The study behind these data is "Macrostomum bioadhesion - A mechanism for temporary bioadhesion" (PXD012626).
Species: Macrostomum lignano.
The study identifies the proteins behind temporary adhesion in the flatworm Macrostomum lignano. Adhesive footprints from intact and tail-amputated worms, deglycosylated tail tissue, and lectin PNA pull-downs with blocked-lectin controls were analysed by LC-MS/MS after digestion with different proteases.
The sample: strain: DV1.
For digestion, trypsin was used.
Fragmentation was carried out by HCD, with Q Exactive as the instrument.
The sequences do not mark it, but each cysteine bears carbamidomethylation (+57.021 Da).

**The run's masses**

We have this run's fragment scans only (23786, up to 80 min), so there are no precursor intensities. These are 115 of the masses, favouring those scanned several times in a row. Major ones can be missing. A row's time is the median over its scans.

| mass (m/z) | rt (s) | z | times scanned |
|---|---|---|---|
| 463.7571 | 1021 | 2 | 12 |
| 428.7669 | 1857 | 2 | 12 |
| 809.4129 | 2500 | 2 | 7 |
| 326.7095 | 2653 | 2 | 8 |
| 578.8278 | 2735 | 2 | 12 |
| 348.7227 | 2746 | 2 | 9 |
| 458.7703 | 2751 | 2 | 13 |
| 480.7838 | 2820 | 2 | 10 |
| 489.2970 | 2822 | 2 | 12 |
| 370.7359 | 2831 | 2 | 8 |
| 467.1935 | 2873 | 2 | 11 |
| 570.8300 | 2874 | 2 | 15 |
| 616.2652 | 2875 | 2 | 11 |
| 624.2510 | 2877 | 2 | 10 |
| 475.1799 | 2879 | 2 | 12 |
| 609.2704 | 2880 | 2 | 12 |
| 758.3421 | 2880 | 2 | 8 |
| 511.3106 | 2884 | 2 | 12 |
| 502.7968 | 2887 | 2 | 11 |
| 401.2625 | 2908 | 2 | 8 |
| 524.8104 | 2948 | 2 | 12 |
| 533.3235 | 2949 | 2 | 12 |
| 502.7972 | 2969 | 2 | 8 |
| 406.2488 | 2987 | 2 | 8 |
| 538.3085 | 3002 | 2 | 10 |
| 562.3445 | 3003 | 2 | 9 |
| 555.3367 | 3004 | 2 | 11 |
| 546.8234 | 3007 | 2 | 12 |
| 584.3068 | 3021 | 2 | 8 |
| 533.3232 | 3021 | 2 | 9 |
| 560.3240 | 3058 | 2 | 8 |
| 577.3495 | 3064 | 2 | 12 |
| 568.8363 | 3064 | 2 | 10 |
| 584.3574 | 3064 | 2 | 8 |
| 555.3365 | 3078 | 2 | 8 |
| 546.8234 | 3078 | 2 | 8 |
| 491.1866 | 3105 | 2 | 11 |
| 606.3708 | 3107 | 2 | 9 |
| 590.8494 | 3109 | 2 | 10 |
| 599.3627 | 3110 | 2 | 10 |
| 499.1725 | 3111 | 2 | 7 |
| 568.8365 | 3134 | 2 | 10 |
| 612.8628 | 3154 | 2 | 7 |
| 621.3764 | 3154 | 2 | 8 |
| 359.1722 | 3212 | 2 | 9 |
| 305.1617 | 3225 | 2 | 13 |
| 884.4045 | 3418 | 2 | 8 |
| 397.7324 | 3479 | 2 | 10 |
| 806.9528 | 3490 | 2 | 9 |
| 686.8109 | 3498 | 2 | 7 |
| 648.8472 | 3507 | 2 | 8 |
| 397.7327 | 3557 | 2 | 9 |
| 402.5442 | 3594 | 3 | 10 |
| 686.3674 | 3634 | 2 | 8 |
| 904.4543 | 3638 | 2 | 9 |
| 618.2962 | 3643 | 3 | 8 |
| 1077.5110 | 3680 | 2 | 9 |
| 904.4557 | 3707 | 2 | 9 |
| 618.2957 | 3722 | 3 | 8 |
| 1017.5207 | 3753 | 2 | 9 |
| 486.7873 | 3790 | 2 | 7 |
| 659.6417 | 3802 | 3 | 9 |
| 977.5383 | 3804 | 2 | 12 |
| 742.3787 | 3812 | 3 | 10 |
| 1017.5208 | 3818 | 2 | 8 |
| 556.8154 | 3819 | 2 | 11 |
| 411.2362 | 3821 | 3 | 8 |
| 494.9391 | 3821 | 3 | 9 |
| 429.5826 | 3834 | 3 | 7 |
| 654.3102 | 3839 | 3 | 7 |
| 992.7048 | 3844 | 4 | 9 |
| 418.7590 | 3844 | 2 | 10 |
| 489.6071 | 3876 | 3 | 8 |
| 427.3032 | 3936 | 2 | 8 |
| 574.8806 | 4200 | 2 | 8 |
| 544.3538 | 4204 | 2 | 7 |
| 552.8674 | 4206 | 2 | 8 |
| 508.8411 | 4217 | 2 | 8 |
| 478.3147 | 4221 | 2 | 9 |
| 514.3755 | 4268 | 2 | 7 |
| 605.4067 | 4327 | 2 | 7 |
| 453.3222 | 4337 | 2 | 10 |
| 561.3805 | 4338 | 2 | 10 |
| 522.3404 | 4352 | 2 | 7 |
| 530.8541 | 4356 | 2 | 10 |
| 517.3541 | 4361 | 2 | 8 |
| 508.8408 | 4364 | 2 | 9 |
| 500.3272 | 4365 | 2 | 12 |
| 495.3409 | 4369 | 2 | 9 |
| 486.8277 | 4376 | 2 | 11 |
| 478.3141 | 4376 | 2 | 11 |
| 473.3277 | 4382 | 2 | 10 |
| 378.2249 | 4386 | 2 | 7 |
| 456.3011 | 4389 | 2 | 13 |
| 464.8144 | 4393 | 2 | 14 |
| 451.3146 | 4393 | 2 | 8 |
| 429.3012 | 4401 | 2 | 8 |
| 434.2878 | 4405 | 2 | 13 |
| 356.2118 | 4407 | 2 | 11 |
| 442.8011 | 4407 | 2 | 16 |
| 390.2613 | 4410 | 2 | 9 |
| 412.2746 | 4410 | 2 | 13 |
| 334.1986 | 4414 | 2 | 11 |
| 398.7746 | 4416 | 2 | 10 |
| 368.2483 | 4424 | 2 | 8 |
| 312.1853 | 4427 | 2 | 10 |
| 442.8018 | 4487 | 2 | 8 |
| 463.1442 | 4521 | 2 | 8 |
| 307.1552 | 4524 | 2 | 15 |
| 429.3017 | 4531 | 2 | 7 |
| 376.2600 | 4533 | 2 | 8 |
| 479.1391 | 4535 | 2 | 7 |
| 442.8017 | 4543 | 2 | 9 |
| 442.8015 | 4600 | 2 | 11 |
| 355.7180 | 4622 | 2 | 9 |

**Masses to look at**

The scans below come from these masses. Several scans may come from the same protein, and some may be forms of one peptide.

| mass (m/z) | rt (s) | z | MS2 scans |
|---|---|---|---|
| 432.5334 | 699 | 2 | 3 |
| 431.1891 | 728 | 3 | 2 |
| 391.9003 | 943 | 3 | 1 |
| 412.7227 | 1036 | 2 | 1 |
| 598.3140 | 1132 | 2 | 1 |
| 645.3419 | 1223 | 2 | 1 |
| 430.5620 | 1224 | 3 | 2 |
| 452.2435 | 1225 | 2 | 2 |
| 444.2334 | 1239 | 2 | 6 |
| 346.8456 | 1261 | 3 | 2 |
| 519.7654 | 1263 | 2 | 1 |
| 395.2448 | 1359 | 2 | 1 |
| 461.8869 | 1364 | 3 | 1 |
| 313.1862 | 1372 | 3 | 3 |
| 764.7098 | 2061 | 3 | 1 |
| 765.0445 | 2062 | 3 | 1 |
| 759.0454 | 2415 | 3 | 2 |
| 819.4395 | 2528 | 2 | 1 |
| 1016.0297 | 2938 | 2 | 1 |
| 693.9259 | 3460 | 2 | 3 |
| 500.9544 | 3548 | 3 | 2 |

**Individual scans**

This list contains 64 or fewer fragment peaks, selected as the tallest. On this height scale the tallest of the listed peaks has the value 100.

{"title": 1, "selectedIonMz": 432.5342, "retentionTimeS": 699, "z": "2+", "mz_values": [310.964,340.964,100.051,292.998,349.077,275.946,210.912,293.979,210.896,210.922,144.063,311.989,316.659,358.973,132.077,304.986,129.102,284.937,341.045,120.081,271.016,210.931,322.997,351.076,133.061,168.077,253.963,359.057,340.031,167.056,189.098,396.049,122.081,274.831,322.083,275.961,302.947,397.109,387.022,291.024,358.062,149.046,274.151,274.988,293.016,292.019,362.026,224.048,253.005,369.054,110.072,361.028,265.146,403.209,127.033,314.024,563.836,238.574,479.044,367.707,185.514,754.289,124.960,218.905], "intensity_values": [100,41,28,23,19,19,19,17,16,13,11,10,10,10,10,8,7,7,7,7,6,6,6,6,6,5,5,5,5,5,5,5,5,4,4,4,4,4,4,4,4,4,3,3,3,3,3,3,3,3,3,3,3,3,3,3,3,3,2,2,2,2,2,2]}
Call: not identified

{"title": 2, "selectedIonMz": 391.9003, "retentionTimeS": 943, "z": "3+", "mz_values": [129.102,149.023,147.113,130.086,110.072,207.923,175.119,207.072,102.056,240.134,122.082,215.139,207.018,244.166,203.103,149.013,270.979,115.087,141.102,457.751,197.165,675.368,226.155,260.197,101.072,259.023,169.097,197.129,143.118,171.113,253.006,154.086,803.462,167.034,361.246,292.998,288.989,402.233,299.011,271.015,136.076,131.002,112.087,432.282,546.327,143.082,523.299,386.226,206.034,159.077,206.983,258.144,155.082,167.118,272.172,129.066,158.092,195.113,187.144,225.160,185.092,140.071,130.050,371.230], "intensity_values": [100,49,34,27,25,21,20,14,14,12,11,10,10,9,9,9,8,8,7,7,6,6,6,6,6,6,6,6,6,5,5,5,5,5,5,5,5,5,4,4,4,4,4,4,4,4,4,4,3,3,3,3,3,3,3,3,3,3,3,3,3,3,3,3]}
Call: KLEKENATLK
Estimated confidence: near certain
Protein: a variant or close relative of Rootletin (BOX15_Mlig001435g3, A0A267F2Q1)
Fragment annotation: 102.056 is imm(E), 129.102 is y1-H2O, 130.086 is y1-NH3, 147.113 is y1, 225.160 is b2-NH3, 260.197 is y2, 361.246 is y3, 371.230 is b3, 386.226 is prec-NH3^3, 402.233 is y7^2, 432.282 is y4, 457.751 is b8^2, 523.299 is y9^2, 546.327 is y5, 675.368 is y6, 803.462 is y7

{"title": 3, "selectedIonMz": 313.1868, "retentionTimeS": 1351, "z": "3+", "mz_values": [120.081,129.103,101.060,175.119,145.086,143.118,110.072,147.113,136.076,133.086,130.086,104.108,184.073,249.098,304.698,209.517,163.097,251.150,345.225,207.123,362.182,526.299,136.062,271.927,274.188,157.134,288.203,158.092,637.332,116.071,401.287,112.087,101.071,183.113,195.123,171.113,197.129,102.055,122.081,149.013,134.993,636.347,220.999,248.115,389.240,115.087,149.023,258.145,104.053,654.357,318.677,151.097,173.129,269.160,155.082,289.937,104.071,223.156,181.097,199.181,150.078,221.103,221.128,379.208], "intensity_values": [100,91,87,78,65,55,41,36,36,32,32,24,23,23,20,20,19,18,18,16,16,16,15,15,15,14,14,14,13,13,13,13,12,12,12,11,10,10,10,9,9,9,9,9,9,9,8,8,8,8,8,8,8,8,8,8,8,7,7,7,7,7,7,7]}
Call: LAVQHLEK
Estimated confidence: likely
Protein: TPR_REGION domain-containing protein (BOX15_Mlig015185g1, A0A267E473), if the peptide is right
Fragment annotation: 101.071 is imm(Q), 102.055 is imm(E), 110.072 is imm(H), 129.103 is y1-H2O, 130.086 is y1-NH3, 147.113 is y1, 157.134 is a2, 195.123 is y3^2, 258.145 is y2-H2O, 318.677 is y5-H2O^2, 389.240 is y3, 526.299 is y4, 636.347 is y5-H2O, 637.332 is y5-NH3, 654.357 is y5

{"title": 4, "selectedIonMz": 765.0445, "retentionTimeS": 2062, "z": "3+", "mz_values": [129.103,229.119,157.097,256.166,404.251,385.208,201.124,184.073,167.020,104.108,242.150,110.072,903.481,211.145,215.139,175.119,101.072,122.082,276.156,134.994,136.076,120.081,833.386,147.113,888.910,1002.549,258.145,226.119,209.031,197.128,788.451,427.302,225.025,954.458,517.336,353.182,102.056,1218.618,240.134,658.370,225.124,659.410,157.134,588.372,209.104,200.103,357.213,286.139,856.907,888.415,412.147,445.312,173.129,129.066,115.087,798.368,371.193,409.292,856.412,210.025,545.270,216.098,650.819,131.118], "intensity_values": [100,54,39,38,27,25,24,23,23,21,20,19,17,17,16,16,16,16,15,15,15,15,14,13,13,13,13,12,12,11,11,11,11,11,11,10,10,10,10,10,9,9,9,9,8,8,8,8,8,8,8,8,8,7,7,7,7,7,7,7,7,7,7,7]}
Call: GVVEIQANDM[Oxidation]SEVDEAAIKEK with an M+2 precursor
Estimated confidence: near certain
Protein: ADF-H domain-containing protein (BOX15_Mlig024657g1, A0A267G9N6)
Fragment annotation: 101.072 is imm(Q), 102.056 is imm(E), 129.103 is a2, 147.113 is y1, 157.097 is b2, 200.103 is int QA, 201.124 is int VE-CO, 229.119 is int VE, 242.150 is int IQ, 256.166 is b3, 258.145 is y2-H2O, 276.156 is y2, 353.182 is int EIQ-H2O, 357.213 is a4, 371.193 is int EIQ, 385.208 is b4, 404.251 is y3, 517.336 is y4, 588.372 is y5, 659.410 is y6, 788.451 is y7, 833.386 is y15^2, 888.415 is y16-H2O^2, 888.910 is y16-NH3^2, 903.481 is y8, 1002.549 is y9, 1218.618 is y11

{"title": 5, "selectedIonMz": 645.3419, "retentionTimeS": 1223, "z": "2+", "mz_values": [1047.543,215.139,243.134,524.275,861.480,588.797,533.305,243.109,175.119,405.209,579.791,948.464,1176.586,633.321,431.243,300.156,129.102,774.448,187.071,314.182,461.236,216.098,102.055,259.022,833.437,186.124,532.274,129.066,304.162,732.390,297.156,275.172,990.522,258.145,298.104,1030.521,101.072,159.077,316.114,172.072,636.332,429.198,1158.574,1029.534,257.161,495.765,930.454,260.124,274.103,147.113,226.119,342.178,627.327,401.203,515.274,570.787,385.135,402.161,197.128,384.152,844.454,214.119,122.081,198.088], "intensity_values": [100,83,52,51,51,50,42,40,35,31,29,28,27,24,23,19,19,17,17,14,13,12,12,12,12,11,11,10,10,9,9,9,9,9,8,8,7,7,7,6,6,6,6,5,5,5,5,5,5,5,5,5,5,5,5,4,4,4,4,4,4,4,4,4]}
Call: IEGESQIKTER
Estimated confidence: near certain
Protein: ADF-H domain-containing protein (BOX15_Mlig024657g1, A0A267G9N6)
Fragment annotation: 101.072 is imm(Q), 102.055 is imm(E), 159.077 is int EG-CO, 175.119 is y1, 187.071 is int EG, 198.088 is int SQ-H2O, 215.139 is a2, 216.098 is int SQ, 243.134 is b2, 274.103 is int GES, 298.104 is int EGE-H2O, 300.156 is b3, 304.162 is y2, 316.114 is int EGE, 401.203 is a4, 402.161 is int GESQ, 405.209 is y3, 429.198 is b4, 431.243 is y7^2, 495.765 is y8^2, 515.274 is y9-H2O^2, 524.275 is y9^2, 533.305 is y4, 579.791 is y10-H2O^2, 588.797 is y10^2, 636.332 is prec-H2O^2, 774.448 is y6, 844.454 is y7-NH3, 861.480 is y7, 990.522 is y8, 1029.534 is y9-H2O, 1030.521 is y9-NH3, 1047.543 is y9, 1158.574 is y10-H2O, 1176.586 is y10

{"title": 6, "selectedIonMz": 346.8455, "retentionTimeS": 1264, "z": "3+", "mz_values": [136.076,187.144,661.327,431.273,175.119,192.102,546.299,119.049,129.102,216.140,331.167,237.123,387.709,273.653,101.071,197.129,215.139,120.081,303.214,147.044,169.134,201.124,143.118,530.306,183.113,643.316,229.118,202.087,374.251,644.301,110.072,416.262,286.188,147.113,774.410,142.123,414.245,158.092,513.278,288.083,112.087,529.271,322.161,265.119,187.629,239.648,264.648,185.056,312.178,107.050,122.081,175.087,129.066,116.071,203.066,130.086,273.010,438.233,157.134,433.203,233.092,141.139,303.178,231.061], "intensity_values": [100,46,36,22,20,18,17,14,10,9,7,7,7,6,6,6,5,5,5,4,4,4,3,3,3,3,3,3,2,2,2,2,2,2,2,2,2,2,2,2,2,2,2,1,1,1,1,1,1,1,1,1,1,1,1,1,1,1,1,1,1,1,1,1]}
Call: YTLDDGAKR
Estimated confidence: near certain
Protein: ADF-H domain-containing protein (BOX15_Mlig024657g1, A0A267G9N6)
Fragment annotation: 101.071 is int GA-CO, 112.087 is imm(R-NH3), 129.066 is int GA, 136.076 is imm(Y), 158.092 is y1-NH3, 175.119 is y1, 187.144 is int TL-CO, 187.629 is y3^2, 197.129 is int TL-H2O, 201.124 is int LD-CO, 203.066 is int DD-CO, 215.139 is int TL, 216.140 is y4^2, 229.118 is int LD, 231.061 is int DD, 237.123 is a2, 264.648 is y5-H2O^2, 265.119 is b2, 273.653 is y5^2, 286.188 is y2-NH3, 288.083 is int DDG, 303.214 is y2, 322.161 is y6-H2O^2, 331.167 is y6^2, 374.251 is y3, 387.709 is y7^2, 414.245 is y4-NH3, 431.273 is y4, 438.233 is y8^2, 529.271 is y5-NH3, 546.299 is y5, 643.316 is y6-H2O, 644.301 is y6-NH3, 661.327 is y6, 774.410 is y7

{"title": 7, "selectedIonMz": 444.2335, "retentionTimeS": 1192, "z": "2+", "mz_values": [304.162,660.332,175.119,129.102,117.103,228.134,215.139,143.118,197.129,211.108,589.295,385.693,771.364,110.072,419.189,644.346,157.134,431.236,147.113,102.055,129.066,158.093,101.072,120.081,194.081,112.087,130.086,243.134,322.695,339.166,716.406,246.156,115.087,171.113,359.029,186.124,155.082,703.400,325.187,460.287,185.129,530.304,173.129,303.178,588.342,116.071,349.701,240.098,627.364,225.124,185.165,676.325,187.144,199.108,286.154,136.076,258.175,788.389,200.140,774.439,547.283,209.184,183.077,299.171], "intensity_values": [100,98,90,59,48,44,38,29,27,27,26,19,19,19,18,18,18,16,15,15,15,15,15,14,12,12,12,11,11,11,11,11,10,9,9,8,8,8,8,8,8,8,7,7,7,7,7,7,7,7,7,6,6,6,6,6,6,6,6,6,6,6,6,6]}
Call: VQAGIDER
Estimated confidence: near certain
Protein: Twinfilin (A0A1I8HUN6)
Fragment annotation: 101.072 is imm(Q), 102.055 is imm(E), 112.087 is imm(R-NH3), 129.066 is int AG, 143.118 is int GI-CO, 158.093 is y1-NH3, 171.113 is int GI, 175.119 is y1, 200.140 is a2, 211.108 is b2-NH3, 228.134 is b2, 286.154 is y2-H2O, 299.171 is b3, 304.162 is y2, 339.166 is b4-NH3, 385.693 is y7-H2O^2, 419.189 is y3, 589.295 is y5, 660.332 is y6, 771.364 is y7-NH3, 788.389 is y7

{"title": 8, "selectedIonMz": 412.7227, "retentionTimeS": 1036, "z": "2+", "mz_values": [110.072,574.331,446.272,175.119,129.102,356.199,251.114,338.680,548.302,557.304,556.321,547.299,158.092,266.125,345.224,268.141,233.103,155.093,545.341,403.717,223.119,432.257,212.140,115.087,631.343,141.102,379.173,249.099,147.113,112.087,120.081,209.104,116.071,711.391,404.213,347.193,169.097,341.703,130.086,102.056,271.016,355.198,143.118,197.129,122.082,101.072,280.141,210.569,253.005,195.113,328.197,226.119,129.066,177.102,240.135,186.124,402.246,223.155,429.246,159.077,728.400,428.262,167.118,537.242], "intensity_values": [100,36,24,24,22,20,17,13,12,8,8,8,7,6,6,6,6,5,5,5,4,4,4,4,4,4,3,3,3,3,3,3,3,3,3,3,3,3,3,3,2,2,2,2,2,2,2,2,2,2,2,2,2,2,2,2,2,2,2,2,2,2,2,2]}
Call: [Acetyl]-AHQTGIR
Estimated confidence: near certain
Protein: Twinfilin (A0A1I8HUN6)
Fragment annotation: 101.072 is imm(Q), 110.072 is imm(H), 112.087 is imm(R-NH3), 158.092 is y1-NH3, 159.077 is int TG, 175.119 is y1, 223.119 is a2, 233.103 is b2-H2O, 251.114 is b2, 266.125 is int HQ, 328.197 is y3-NH3, 345.224 is y3, 347.193 is y6-H2O^2, 356.199 is y6^2, 379.173 is b3, 403.717 is prec-H2O^2, 404.213 is prec-NH3^2, 428.262 is y4-H2O, 429.246 is y4-NH3, 446.272 is y4, 537.242 is b5, 556.321 is y5-H2O, 557.304 is y5-NH3, 574.331 is y5, 711.391 is y6

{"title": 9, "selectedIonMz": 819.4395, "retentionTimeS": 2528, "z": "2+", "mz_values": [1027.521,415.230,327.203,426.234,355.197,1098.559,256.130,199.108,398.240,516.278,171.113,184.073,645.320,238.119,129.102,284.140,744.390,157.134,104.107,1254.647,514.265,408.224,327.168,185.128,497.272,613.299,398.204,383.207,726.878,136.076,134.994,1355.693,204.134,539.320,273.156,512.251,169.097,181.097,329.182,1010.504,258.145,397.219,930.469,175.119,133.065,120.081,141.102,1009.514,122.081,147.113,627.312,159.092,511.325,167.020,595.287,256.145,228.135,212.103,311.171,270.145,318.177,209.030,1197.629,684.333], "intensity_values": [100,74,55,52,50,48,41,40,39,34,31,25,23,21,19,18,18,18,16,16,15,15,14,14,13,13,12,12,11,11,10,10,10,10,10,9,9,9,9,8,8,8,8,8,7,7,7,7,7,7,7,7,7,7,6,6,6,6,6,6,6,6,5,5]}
Call: none found
Seems to contain ions of: IAPTGVAPWVETPNGK (2+, m/z 818.94): 147.113 is y1, 185.128 is b2, 204.134 is y2, 318.177 is y3, 415.230 is y4, 516.278 is y5, 539.320 is b6, 645.320 is y6, 744.390 is y7, 930.469 is y8, 1027.521 is y9, 1098.559 is y10, 1197.629 is y11, 1254.647 is y12, 1355.693 is y13

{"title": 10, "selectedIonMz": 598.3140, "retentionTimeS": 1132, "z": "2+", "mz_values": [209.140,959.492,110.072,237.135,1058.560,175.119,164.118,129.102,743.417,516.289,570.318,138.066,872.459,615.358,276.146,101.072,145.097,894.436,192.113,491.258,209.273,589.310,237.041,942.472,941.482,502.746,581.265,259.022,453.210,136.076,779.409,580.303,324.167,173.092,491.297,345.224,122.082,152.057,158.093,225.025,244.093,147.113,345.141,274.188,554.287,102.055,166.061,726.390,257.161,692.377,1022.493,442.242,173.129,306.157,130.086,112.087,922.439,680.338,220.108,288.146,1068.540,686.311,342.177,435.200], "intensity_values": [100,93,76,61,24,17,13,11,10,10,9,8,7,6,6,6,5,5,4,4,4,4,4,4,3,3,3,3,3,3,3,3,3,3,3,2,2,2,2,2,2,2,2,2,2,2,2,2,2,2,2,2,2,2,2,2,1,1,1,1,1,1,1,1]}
Call: HVSEQVGNAVR
Estimated confidence: near certain
Protein: UspA domain-containing protein (BOX15_Mlig027821g1, A0A267FAZ3)
Fragment annotation: 101.072 is imm(Q), 102.055 is imm(E), 110.072 is imm(H), 112.087 is imm(R-NH3), 158.093 is y1-NH3, 175.119 is y1, 209.140 is a2, 237.135 is b2, 257.161 is y2-NH3, 274.188 is y2, 306.157 is b3-H2O, 324.167 is b3, 342.177 is int VGNA, 345.141 is int SEQ, 345.224 is y3, 435.200 is b4-H2O, 442.242 is y4-NH3, 453.210 is b4, 502.746 is b10-NH3^2, 516.289 is y5, 581.265 is b5, 589.310 is prec-H2O^2, 615.358 is y6, 680.338 is b6, 726.390 is y7-NH3, 743.417 is y7, 872.459 is y8, 922.439 is b9, 941.482 is y9-H2O, 942.472 is y9-NH3, 959.492 is y9, 1058.560 is y10

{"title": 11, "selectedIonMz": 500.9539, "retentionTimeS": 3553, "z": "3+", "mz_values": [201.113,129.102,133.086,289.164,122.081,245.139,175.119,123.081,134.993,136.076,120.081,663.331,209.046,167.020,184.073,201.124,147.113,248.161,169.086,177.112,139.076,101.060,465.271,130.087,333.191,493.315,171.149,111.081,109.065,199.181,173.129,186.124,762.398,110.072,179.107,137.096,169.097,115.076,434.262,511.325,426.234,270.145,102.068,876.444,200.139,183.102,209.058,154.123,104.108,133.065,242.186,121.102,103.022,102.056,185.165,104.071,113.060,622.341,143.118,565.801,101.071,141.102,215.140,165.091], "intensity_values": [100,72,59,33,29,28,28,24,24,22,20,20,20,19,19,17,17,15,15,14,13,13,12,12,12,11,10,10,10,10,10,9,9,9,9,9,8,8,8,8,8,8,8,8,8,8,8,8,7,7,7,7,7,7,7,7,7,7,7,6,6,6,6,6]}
Call: unknown

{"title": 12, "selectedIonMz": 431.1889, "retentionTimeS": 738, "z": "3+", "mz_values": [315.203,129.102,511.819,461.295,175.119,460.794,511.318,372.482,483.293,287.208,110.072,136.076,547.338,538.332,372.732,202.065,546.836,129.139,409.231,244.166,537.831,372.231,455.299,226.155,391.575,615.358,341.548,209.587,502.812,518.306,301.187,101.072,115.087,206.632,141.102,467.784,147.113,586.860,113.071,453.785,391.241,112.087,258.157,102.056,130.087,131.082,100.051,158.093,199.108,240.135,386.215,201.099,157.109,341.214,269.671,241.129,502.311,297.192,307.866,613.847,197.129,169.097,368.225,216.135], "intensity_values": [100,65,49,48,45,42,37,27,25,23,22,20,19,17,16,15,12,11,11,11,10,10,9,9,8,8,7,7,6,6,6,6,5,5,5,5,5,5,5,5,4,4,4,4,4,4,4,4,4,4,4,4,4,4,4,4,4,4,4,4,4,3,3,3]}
Call: unassigned

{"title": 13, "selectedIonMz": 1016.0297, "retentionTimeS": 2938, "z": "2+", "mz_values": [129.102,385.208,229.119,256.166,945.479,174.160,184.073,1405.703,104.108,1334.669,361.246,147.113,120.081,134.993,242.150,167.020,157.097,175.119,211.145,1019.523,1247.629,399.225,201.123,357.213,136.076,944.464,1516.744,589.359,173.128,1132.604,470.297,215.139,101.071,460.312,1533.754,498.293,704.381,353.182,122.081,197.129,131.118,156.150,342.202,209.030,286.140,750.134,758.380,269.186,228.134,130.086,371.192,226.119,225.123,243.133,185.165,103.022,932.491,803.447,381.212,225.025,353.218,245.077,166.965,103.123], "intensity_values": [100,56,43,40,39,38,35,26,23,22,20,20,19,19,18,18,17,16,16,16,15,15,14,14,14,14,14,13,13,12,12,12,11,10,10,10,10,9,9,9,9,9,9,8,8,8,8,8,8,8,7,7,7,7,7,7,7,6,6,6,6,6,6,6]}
Call: GVVEIQASDLSEVDEVTIK
Estimated confidence: near certain
Protein: a variant or close relative of ADF-H domain-containing protein (BOX15_Mlig024657g1, A0A267G9N6)
Fragment annotation: 101.071 is imm(Q), 129.102 is a2, 130.086 is y1-NH3, 147.113 is y1, 157.097 is b2, 173.128 is int LS-CO, 197.129 is int TI-H2O, 201.123 is int LS, 215.139 is int TI, 225.123 is int EI-H2O, 229.119 is int VE, 242.150 is int IQ, 243.133 is int EI, 245.077 is int DE, 256.166 is b3, 342.202 is int VEI, 353.182 is int EIQ-H2O, 357.213 is a4, 361.246 is y3, 371.192 is int EIQ, 385.208 is b4, 460.312 is y4, 470.297 is a5, 498.293 is b5, 589.359 is y5, 704.381 is y6, 758.380 is y14-H2O^2, 803.447 is y7, 932.491 is y8, 1019.523 is y9, 1132.604 is y10, 1247.629 is y11, 1334.669 is y12, 1405.703 is y13, 1516.744 is y14-NH3, 1533.754 is y14

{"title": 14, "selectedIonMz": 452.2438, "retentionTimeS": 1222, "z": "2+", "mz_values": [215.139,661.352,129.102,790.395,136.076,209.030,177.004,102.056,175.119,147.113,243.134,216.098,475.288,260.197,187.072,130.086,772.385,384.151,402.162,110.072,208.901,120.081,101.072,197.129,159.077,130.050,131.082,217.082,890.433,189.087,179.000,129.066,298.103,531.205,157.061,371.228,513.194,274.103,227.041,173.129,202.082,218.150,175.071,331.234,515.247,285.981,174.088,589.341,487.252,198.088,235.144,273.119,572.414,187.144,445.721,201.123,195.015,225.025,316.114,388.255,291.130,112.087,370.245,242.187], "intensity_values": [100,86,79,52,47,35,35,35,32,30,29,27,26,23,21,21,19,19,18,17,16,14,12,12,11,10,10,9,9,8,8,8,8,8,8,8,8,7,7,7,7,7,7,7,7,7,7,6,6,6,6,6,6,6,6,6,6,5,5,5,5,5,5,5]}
Compared with scan 5, the neutral mass is about 386.20 Da lighter. The peaks in common include that scan's b2. Shifted by that mass: scan 5's y4 to 147.113 (y1 here), y6 to 388.255 (y3 here), y7 to 475.288 (y4 here), y9 to 661.352 (y6 here), y10 to 790.395 (y7 here).
Call: IEGESQIK
Estimated confidence: near certain
Protein: ADF-H domain-containing protein (BOX15_Mlig024657g1, A0A267G9N6)
Fragment annotation: 101.072 is imm(Q), 102.056 is imm(E), 129.102 is y1-H2O, 130.086 is y1-NH3, 147.113 is y1, 215.139 is a2, 242.187 is y2-H2O, 243.134 is b2, 260.197 is y2, 274.103 is int GES, 298.103 is int EGE-H2O, 316.114 is int EGE, 370.245 is y3-H2O, 371.228 is y3-NH3, 388.255 is y3, 402.162 is int GESQ, 475.288 is y4, 661.352 is y6, 772.385 is y7-H2O, 790.395 is y7

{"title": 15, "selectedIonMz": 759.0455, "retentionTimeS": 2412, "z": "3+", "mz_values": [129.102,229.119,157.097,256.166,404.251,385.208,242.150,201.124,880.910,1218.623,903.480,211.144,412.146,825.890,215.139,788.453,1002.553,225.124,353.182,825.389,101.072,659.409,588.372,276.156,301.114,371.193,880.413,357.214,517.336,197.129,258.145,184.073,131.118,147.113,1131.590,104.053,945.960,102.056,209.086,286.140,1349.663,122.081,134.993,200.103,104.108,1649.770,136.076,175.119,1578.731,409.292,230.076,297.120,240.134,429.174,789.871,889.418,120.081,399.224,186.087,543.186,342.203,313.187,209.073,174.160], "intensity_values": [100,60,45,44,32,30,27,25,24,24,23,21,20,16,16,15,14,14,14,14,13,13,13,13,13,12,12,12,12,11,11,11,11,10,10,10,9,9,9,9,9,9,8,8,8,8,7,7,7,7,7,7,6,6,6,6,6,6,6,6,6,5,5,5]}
Call: GVVEIQANDMSEVDEAAIKEK
Estimated confidence: near certain
Protein: ADF-H domain-containing protein (BOX15_Mlig024657g1, A0A267G9N6)
Fragment annotation: 101.072 is imm(Q), 102.056 is imm(E), 104.053 is imm(M), 129.102 is a2, 147.113 is y1, 157.097 is b2, 186.087 is int AN, 200.103 is int QA, 201.124 is int VE-CO, 229.119 is int VE, 230.076 is int ND, 242.150 is int IQ, 256.166 is b3, 258.145 is y2-H2O, 276.156 is y2, 301.114 is int AND, 313.187 is int IQA, 342.203 is int VEI, 353.182 is int EIQ-H2O, 357.214 is a4, 371.193 is int EIQ, 385.208 is b4, 404.251 is y3, 429.174 is int QAND, 517.336 is y4, 588.372 is y5, 659.409 is y6, 788.453 is y7, 789.871 is y14^2, 825.389 is y15^2, 825.890 is y15^2+i, 880.413 is y16-H2O^2, 880.910 is y16-NH3^2, 889.418 is y16^2, 903.480 is y8, 945.960 is y17^2, 1002.553 is y9, 1131.590 is y10, 1218.623 is y11, 1349.663 is y12, 1578.731 is y14, 1649.770 is y15

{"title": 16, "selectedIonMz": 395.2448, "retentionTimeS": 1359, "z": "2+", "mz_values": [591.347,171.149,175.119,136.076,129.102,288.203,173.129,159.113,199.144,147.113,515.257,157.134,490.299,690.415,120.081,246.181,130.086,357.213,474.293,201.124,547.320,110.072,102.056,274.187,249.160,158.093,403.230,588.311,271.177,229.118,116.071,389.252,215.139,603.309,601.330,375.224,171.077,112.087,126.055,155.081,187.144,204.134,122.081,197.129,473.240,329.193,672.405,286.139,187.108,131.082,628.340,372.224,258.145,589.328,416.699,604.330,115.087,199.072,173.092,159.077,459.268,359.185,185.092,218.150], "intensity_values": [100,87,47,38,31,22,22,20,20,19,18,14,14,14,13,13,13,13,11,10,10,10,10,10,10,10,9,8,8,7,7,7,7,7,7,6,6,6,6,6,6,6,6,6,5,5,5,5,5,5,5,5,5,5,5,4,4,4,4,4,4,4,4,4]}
Call: VVTTTLR
Estimated confidence: very likely
Protein: MSP domain-containing protein (A0A1I8I184)
Fragment annotation: 112.087 is imm(R-NH3), 158.093 is y1-NH3, 171.149 is a2, 173.129 is int VT-CO, 175.119 is y1, 187.144 is int TL-CO, 197.129 is int TL-H2O, 199.144 is b2, 201.124 is int VT, 215.139 is int TL, 271.177 is y2-NH3, 288.203 is y2, 372.224 is y3-NH3, 389.252 is y3, 490.299 is y4, 591.347 is y5, 672.405 is y6-H2O, 690.415 is y6

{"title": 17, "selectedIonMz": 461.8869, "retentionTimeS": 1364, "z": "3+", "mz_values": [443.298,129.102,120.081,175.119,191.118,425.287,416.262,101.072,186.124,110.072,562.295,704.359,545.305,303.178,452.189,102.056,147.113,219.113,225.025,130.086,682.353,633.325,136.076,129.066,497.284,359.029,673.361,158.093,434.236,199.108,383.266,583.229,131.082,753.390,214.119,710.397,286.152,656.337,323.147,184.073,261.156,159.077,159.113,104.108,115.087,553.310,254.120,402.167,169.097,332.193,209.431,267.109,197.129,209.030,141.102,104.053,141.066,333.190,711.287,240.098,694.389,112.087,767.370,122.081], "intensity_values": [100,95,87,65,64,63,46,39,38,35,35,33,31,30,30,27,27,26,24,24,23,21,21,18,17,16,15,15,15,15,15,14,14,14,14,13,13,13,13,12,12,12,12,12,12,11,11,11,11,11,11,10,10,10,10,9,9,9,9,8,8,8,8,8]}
Call: NAHEMQQELQR
Estimated confidence: near certain
Protein: MSP domain-containing protein (A0A1I8I184)
Fragment annotation: 101.072 is imm(Q), 102.056 is imm(E), 104.053 is imm(M), 110.072 is imm(H), 112.087 is imm(R-NH3), 158.093 is a2, 175.119 is y1, 286.152 is y2-NH3, 303.178 is y2, 323.147 is b3, 416.262 is y3, 452.189 is b4, 545.305 is y4, 583.229 is b5, 656.337 is y5-NH3, 673.361 is y5, 711.287 is b6

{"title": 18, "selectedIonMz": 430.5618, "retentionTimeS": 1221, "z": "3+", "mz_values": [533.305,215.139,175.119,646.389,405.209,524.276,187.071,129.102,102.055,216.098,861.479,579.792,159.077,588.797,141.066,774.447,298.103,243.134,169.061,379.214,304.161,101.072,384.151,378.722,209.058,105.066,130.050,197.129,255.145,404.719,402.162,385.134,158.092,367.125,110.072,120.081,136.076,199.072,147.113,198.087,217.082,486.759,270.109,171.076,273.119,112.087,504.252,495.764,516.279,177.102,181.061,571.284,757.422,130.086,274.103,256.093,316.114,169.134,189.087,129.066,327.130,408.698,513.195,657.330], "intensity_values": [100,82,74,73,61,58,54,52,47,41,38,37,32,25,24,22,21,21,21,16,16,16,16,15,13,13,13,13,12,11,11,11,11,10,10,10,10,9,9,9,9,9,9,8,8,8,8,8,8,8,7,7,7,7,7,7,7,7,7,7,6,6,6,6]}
Same neutral mass as scan 5, in a different charge state and at about the same time. The peaks in common include that scan's y2, y3, y4, y6, y7, y8^2, y9^2 and y10^2.
Call: IEGESQIKTER
Estimated confidence: near certain
Protein: ADF-H domain-containing protein (BOX15_Mlig024657g1, A0A267G9N6)
Fragment annotation: 101.072 is imm(Q), 102.055 is imm(E), 112.087 is imm(R-NH3), 158.092 is y1-NH3, 159.077 is int EG-CO, 169.061 is int EG-H2O, 175.119 is y1, 187.071 is int EG, 189.087 is int ES-CO, 198.087 is int SQ-H2O, 199.072 is int ES-H2O, 215.139 is a2, 216.098 is int SQ, 217.082 is int ES, 243.134 is b2, 256.093 is int GES-H2O, 274.103 is int GES, 298.103 is int EGE-H2O, 304.161 is y2, 316.114 is int EGE, 378.722 is y6-H2O^2, 379.214 is y6-NH3^2, 402.162 is int GESQ, 405.209 is y3, 486.759 is y8-H2O^2, 495.764 is y8^2, 516.279 is y4-NH3, 524.276 is y9^2, 533.305 is y4, 579.792 is y10-H2O^2, 588.797 is y10^2, 646.389 is y5, 757.422 is y6-NH3, 774.447 is y6, 861.479 is y7

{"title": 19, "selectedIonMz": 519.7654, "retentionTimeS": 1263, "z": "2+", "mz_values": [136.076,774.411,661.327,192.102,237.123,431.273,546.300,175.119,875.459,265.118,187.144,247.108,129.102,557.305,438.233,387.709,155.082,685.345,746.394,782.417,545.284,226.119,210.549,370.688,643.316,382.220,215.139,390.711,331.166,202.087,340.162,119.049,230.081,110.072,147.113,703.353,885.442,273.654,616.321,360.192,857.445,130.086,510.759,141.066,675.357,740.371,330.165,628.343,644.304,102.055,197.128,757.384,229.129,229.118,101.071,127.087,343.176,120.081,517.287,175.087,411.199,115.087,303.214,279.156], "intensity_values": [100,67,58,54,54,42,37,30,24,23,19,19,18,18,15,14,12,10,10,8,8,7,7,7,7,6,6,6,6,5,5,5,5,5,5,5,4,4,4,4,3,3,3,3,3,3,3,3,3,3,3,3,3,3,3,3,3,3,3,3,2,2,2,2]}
The same neutral mass as scan 6, at another charge and at about the same time. Shared peaks include scan 6's y4, y5, y5^2, y6, y6^2, y7, y7^2 and y8^2.
Call: YTLDDGAKR
Estimated confidence: near certain
Protein: ADF-H domain-containing protein (BOX15_Mlig024657g1, A0A267G9N6)
Fragment annotation: 136.076 is imm(Y), 175.119 is y1, 187.144 is int TL-CO, 197.128 is int TL-H2O, 215.139 is int TL, 229.118 is int LD, 237.123 is a2, 247.108 is b2-H2O, 265.118 is b2, 273.654 is y5^2, 303.214 is y2, 330.165 is int TLD, 331.166 is y6^2, 360.192 is b3-H2O, 387.709 is y7^2, 431.273 is y4, 438.233 is y8^2, 510.759 is prec-H2O^2, 546.300 is y5, 643.316 is y6-H2O, 644.304 is y6-NH3, 661.327 is y6, 757.384 is y7-NH3, 774.411 is y7, 857.445 is y8-H2O, 875.459 is y8

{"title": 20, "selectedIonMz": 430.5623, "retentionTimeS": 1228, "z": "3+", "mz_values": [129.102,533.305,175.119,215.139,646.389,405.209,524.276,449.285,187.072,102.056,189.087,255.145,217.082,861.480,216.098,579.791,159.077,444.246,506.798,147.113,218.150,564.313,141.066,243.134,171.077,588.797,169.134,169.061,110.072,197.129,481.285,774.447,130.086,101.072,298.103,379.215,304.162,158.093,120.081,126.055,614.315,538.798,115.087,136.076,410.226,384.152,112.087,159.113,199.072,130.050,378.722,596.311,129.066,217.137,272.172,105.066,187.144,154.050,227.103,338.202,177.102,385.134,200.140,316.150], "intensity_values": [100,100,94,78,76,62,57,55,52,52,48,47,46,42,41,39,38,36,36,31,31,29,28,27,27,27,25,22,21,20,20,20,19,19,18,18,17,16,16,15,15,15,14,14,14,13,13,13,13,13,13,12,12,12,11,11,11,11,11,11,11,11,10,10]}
The same precursor as scan 18 and at about the same time. Recurring here: scan 18's y2, y3, y4, y5, y6, y7, y9^2 and y10^2.
Call: IEGESQIKTER
Estimated confidence: near certain
Protein: ADF-H domain-containing protein (BOX15_Mlig024657g1, A0A267G9N6)
Fragment annotation: 101.072 is imm(Q), 102.056 is imm(E), 112.087 is imm(R-NH3), 158.093 is y1-NH3, 175.119 is y1, 215.139 is a2, 243.134 is b2, 304.162 is y2, 378.722 is y6-H2O^2, 379.215 is y6-NH3^2, 405.209 is y3, 524.276 is y9^2, 533.305 is y4, 579.791 is y10-H2O^2, 588.797 is y10^2, 646.389 is y5, 774.447 is y6, 861.480 is y7

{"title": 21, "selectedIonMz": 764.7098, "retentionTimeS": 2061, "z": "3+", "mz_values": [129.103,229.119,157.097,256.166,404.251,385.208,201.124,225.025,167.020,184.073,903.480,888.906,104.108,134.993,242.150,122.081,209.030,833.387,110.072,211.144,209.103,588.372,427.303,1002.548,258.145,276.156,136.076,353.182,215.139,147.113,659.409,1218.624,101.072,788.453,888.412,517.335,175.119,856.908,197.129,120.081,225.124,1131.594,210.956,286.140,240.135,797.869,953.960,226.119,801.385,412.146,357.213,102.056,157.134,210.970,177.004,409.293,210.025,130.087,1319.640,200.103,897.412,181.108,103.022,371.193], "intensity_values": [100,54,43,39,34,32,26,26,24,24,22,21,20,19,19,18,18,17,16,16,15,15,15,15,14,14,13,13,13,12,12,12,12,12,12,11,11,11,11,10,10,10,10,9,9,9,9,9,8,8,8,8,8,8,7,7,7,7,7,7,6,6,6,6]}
Call: GVVEIQANDM[Oxidation]SEVDEAAIKEK with an M+1 precursor
Estimated confidence: near certain
Protein: ADF-H domain-containing protein (BOX15_Mlig024657g1, A0A267G9N6)
Fragment annotation: 101.072 is imm(Q), 102.056 is imm(E), 129.103 is a2, 130.087 is y1-NH3, 147.113 is y1, 157.097 is b2, 200.103 is int QA, 201.124 is int VE-CO, 229.119 is int VE, 242.150 is int IQ, 256.166 is b3, 258.145 is y2-H2O, 276.156 is y2, 353.182 is int EIQ-H2O, 357.213 is a4, 371.193 is int EIQ, 385.208 is b4, 404.251 is y3, 517.335 is y4, 588.372 is y5, 659.409 is y6, 788.453 is y7, 797.869 is y14^2, 801.385 is y15-CH4SO^2, 833.387 is y15^2, 888.412 is y16-H2O^2, 888.906 is y16-NH3^2, 897.412 is y16^2, 903.480 is y8, 953.960 is y17^2, 1002.548 is y9, 1131.594 is y10, 1218.624 is y11

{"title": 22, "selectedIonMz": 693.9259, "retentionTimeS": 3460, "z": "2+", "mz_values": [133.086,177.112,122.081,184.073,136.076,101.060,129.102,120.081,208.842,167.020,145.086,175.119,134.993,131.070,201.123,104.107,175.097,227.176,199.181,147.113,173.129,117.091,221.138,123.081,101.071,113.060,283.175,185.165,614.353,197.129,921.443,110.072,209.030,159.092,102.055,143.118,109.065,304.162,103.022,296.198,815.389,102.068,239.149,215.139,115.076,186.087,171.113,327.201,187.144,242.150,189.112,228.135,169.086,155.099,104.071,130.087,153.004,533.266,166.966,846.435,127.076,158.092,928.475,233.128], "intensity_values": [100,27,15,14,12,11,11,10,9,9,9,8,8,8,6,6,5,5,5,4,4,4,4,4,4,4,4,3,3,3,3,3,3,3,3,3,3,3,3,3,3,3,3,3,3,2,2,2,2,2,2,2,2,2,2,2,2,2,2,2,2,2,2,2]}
Call: no confident match

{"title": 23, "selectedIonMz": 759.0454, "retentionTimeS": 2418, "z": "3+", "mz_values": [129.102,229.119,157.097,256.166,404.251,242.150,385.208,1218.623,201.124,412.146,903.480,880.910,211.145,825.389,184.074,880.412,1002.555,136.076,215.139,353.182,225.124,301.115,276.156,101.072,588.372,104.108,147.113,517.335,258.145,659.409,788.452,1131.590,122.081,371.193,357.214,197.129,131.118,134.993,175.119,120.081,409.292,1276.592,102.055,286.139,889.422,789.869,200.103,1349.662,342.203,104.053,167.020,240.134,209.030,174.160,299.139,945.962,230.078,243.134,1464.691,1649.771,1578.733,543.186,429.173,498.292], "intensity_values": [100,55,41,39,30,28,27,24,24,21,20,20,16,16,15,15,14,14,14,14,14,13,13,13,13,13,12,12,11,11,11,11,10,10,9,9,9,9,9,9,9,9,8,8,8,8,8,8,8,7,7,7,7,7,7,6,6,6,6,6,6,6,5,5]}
Same precursor as scan 15 and at about the same time. Recurring here: scan 15's y11, y12, y14, y14^2, y15, y15^2, y16^2 and y17^2.
Call: GVVEIQANDMSEVDEAAIKEK
Estimated confidence: near certain
Protein: ADF-H domain-containing protein (BOX15_Mlig024657g1, A0A267G9N6)
Fragment annotation: 101.072 is imm(Q), 102.055 is imm(E), 104.053 is imm(M), 129.102 is a2, 147.113 is y1, 157.097 is b2, 200.103 is int QA, 201.124 is int VE-CO, 215.139 is int EI-CO, 225.124 is int EI-H2O, 229.119 is int VE, 230.078 is int ND, 242.150 is int IQ, 243.134 is int EI, 256.166 is b3, 258.145 is y2-H2O, 276.156 is y2, 301.115 is int AND, 342.203 is int VEI, 353.182 is int EIQ-H2O, 357.214 is a4, 371.193 is int EIQ, 385.208 is b4, 404.251 is y3, 429.173 is int QAND, 498.292 is b5, 517.335 is y4, 588.372 is y5, 659.409 is y6, 788.452 is y7, 789.869 is y14^2, 825.389 is y15^2, 880.412 is y16-H2O^2, 880.910 is y16-NH3^2, 889.422 is y16^2, 903.480 is y8, 945.962 is y17^2, 1002.555 is y9, 1131.590 is y10, 1218.623 is y11, 1349.662 is y12, 1464.691 is y13, 1578.733 is y14, 1649.771 is y15

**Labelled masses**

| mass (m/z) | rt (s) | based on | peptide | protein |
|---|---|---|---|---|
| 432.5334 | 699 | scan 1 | unknown | - |
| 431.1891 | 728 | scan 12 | unknown | - |
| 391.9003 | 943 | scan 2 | KLEKENATLK | a variant or close relative of Rootletin (A0A267F2Q1) |
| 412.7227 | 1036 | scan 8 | [Acetyl]-AHQTGIR | Twinfilin (A0A1I8HUN6) |
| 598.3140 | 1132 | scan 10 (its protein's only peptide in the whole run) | HVSEQVGNAVR | UspA domain-containing protein (A0A267FAZ3) (rests on one peptide) |
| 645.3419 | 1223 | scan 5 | IEGESQIKTER | ADF-H domain-containing protein (A0A267G9N6) |
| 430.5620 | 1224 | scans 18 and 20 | IEGESQIKTER | ADF-H domain-containing protein (A0A267G9N6) |
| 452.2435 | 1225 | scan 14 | IEGESQIK | ADF-H domain-containing protein (A0A267G9N6) |
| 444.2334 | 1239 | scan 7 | VQAGIDER | Twinfilin (A0A1I8HUN6) |
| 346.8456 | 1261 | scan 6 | YTLDDGAKR | ADF-H domain-containing protein (A0A267G9N6) |
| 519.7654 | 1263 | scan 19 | YTLDDGAKR | ADF-H domain-containing protein (A0A267G9N6) |
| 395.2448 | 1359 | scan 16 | VVTTTLR | MSP domain-containing protein (A0A1I8I184) |
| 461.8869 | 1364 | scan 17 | NAHEMQQELQR | MSP domain-containing protein (A0A1I8I184) |
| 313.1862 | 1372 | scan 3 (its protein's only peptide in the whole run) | LAVQHLEK (uncertain) | TPR_REGION domain-containing protein (A0A267E473), if the peptide is right (rests on one peptide) |
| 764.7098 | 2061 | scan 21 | GVVEIQANDM[Oxidation]SEVDEAAIKEK with an M+1 precursor | ADF-H domain-containing protein (A0A267G9N6) |
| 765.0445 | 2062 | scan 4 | GVVEIQANDM[Oxidation]SEVDEAAIKEK with an M+2 precursor | ADF-H domain-containing protein (A0A267G9N6) |
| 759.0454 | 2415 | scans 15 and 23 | GVVEIQANDMSEVDEAAIKEK | ADF-H domain-containing protein (A0A267G9N6) |
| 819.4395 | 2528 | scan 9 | unknown | - |
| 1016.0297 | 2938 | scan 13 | GVVEIQASDLSEVDEVTIK | a variant or close relative of ADF-H domain-containing protein (A0A267G9N6) |
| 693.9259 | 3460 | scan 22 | probably an ethoxylated polymer, one of a series with steps of C2H4O | - |
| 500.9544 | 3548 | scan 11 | unknown | - |

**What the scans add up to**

- Scans 4, 5, 6, 13, 14, 15, 18, 19, 20, 21 and 23: 5 peptides of ADF-H domain-containing protein (BOX15_Mlig024657g1, A0A267G9N6) or of its close relatives.
- Scans 7 and 8: 2 peptides of Twinfilin (A0A1I8HUN6). These scans cover residues 2-8 and 169-176 of its 341 residues.
- Scans 16 and 17: 2 peptides of MSP domain-containing protein (A0A1I8I184). These scans cover residues 23-29 and 164-174 of its 431 residues.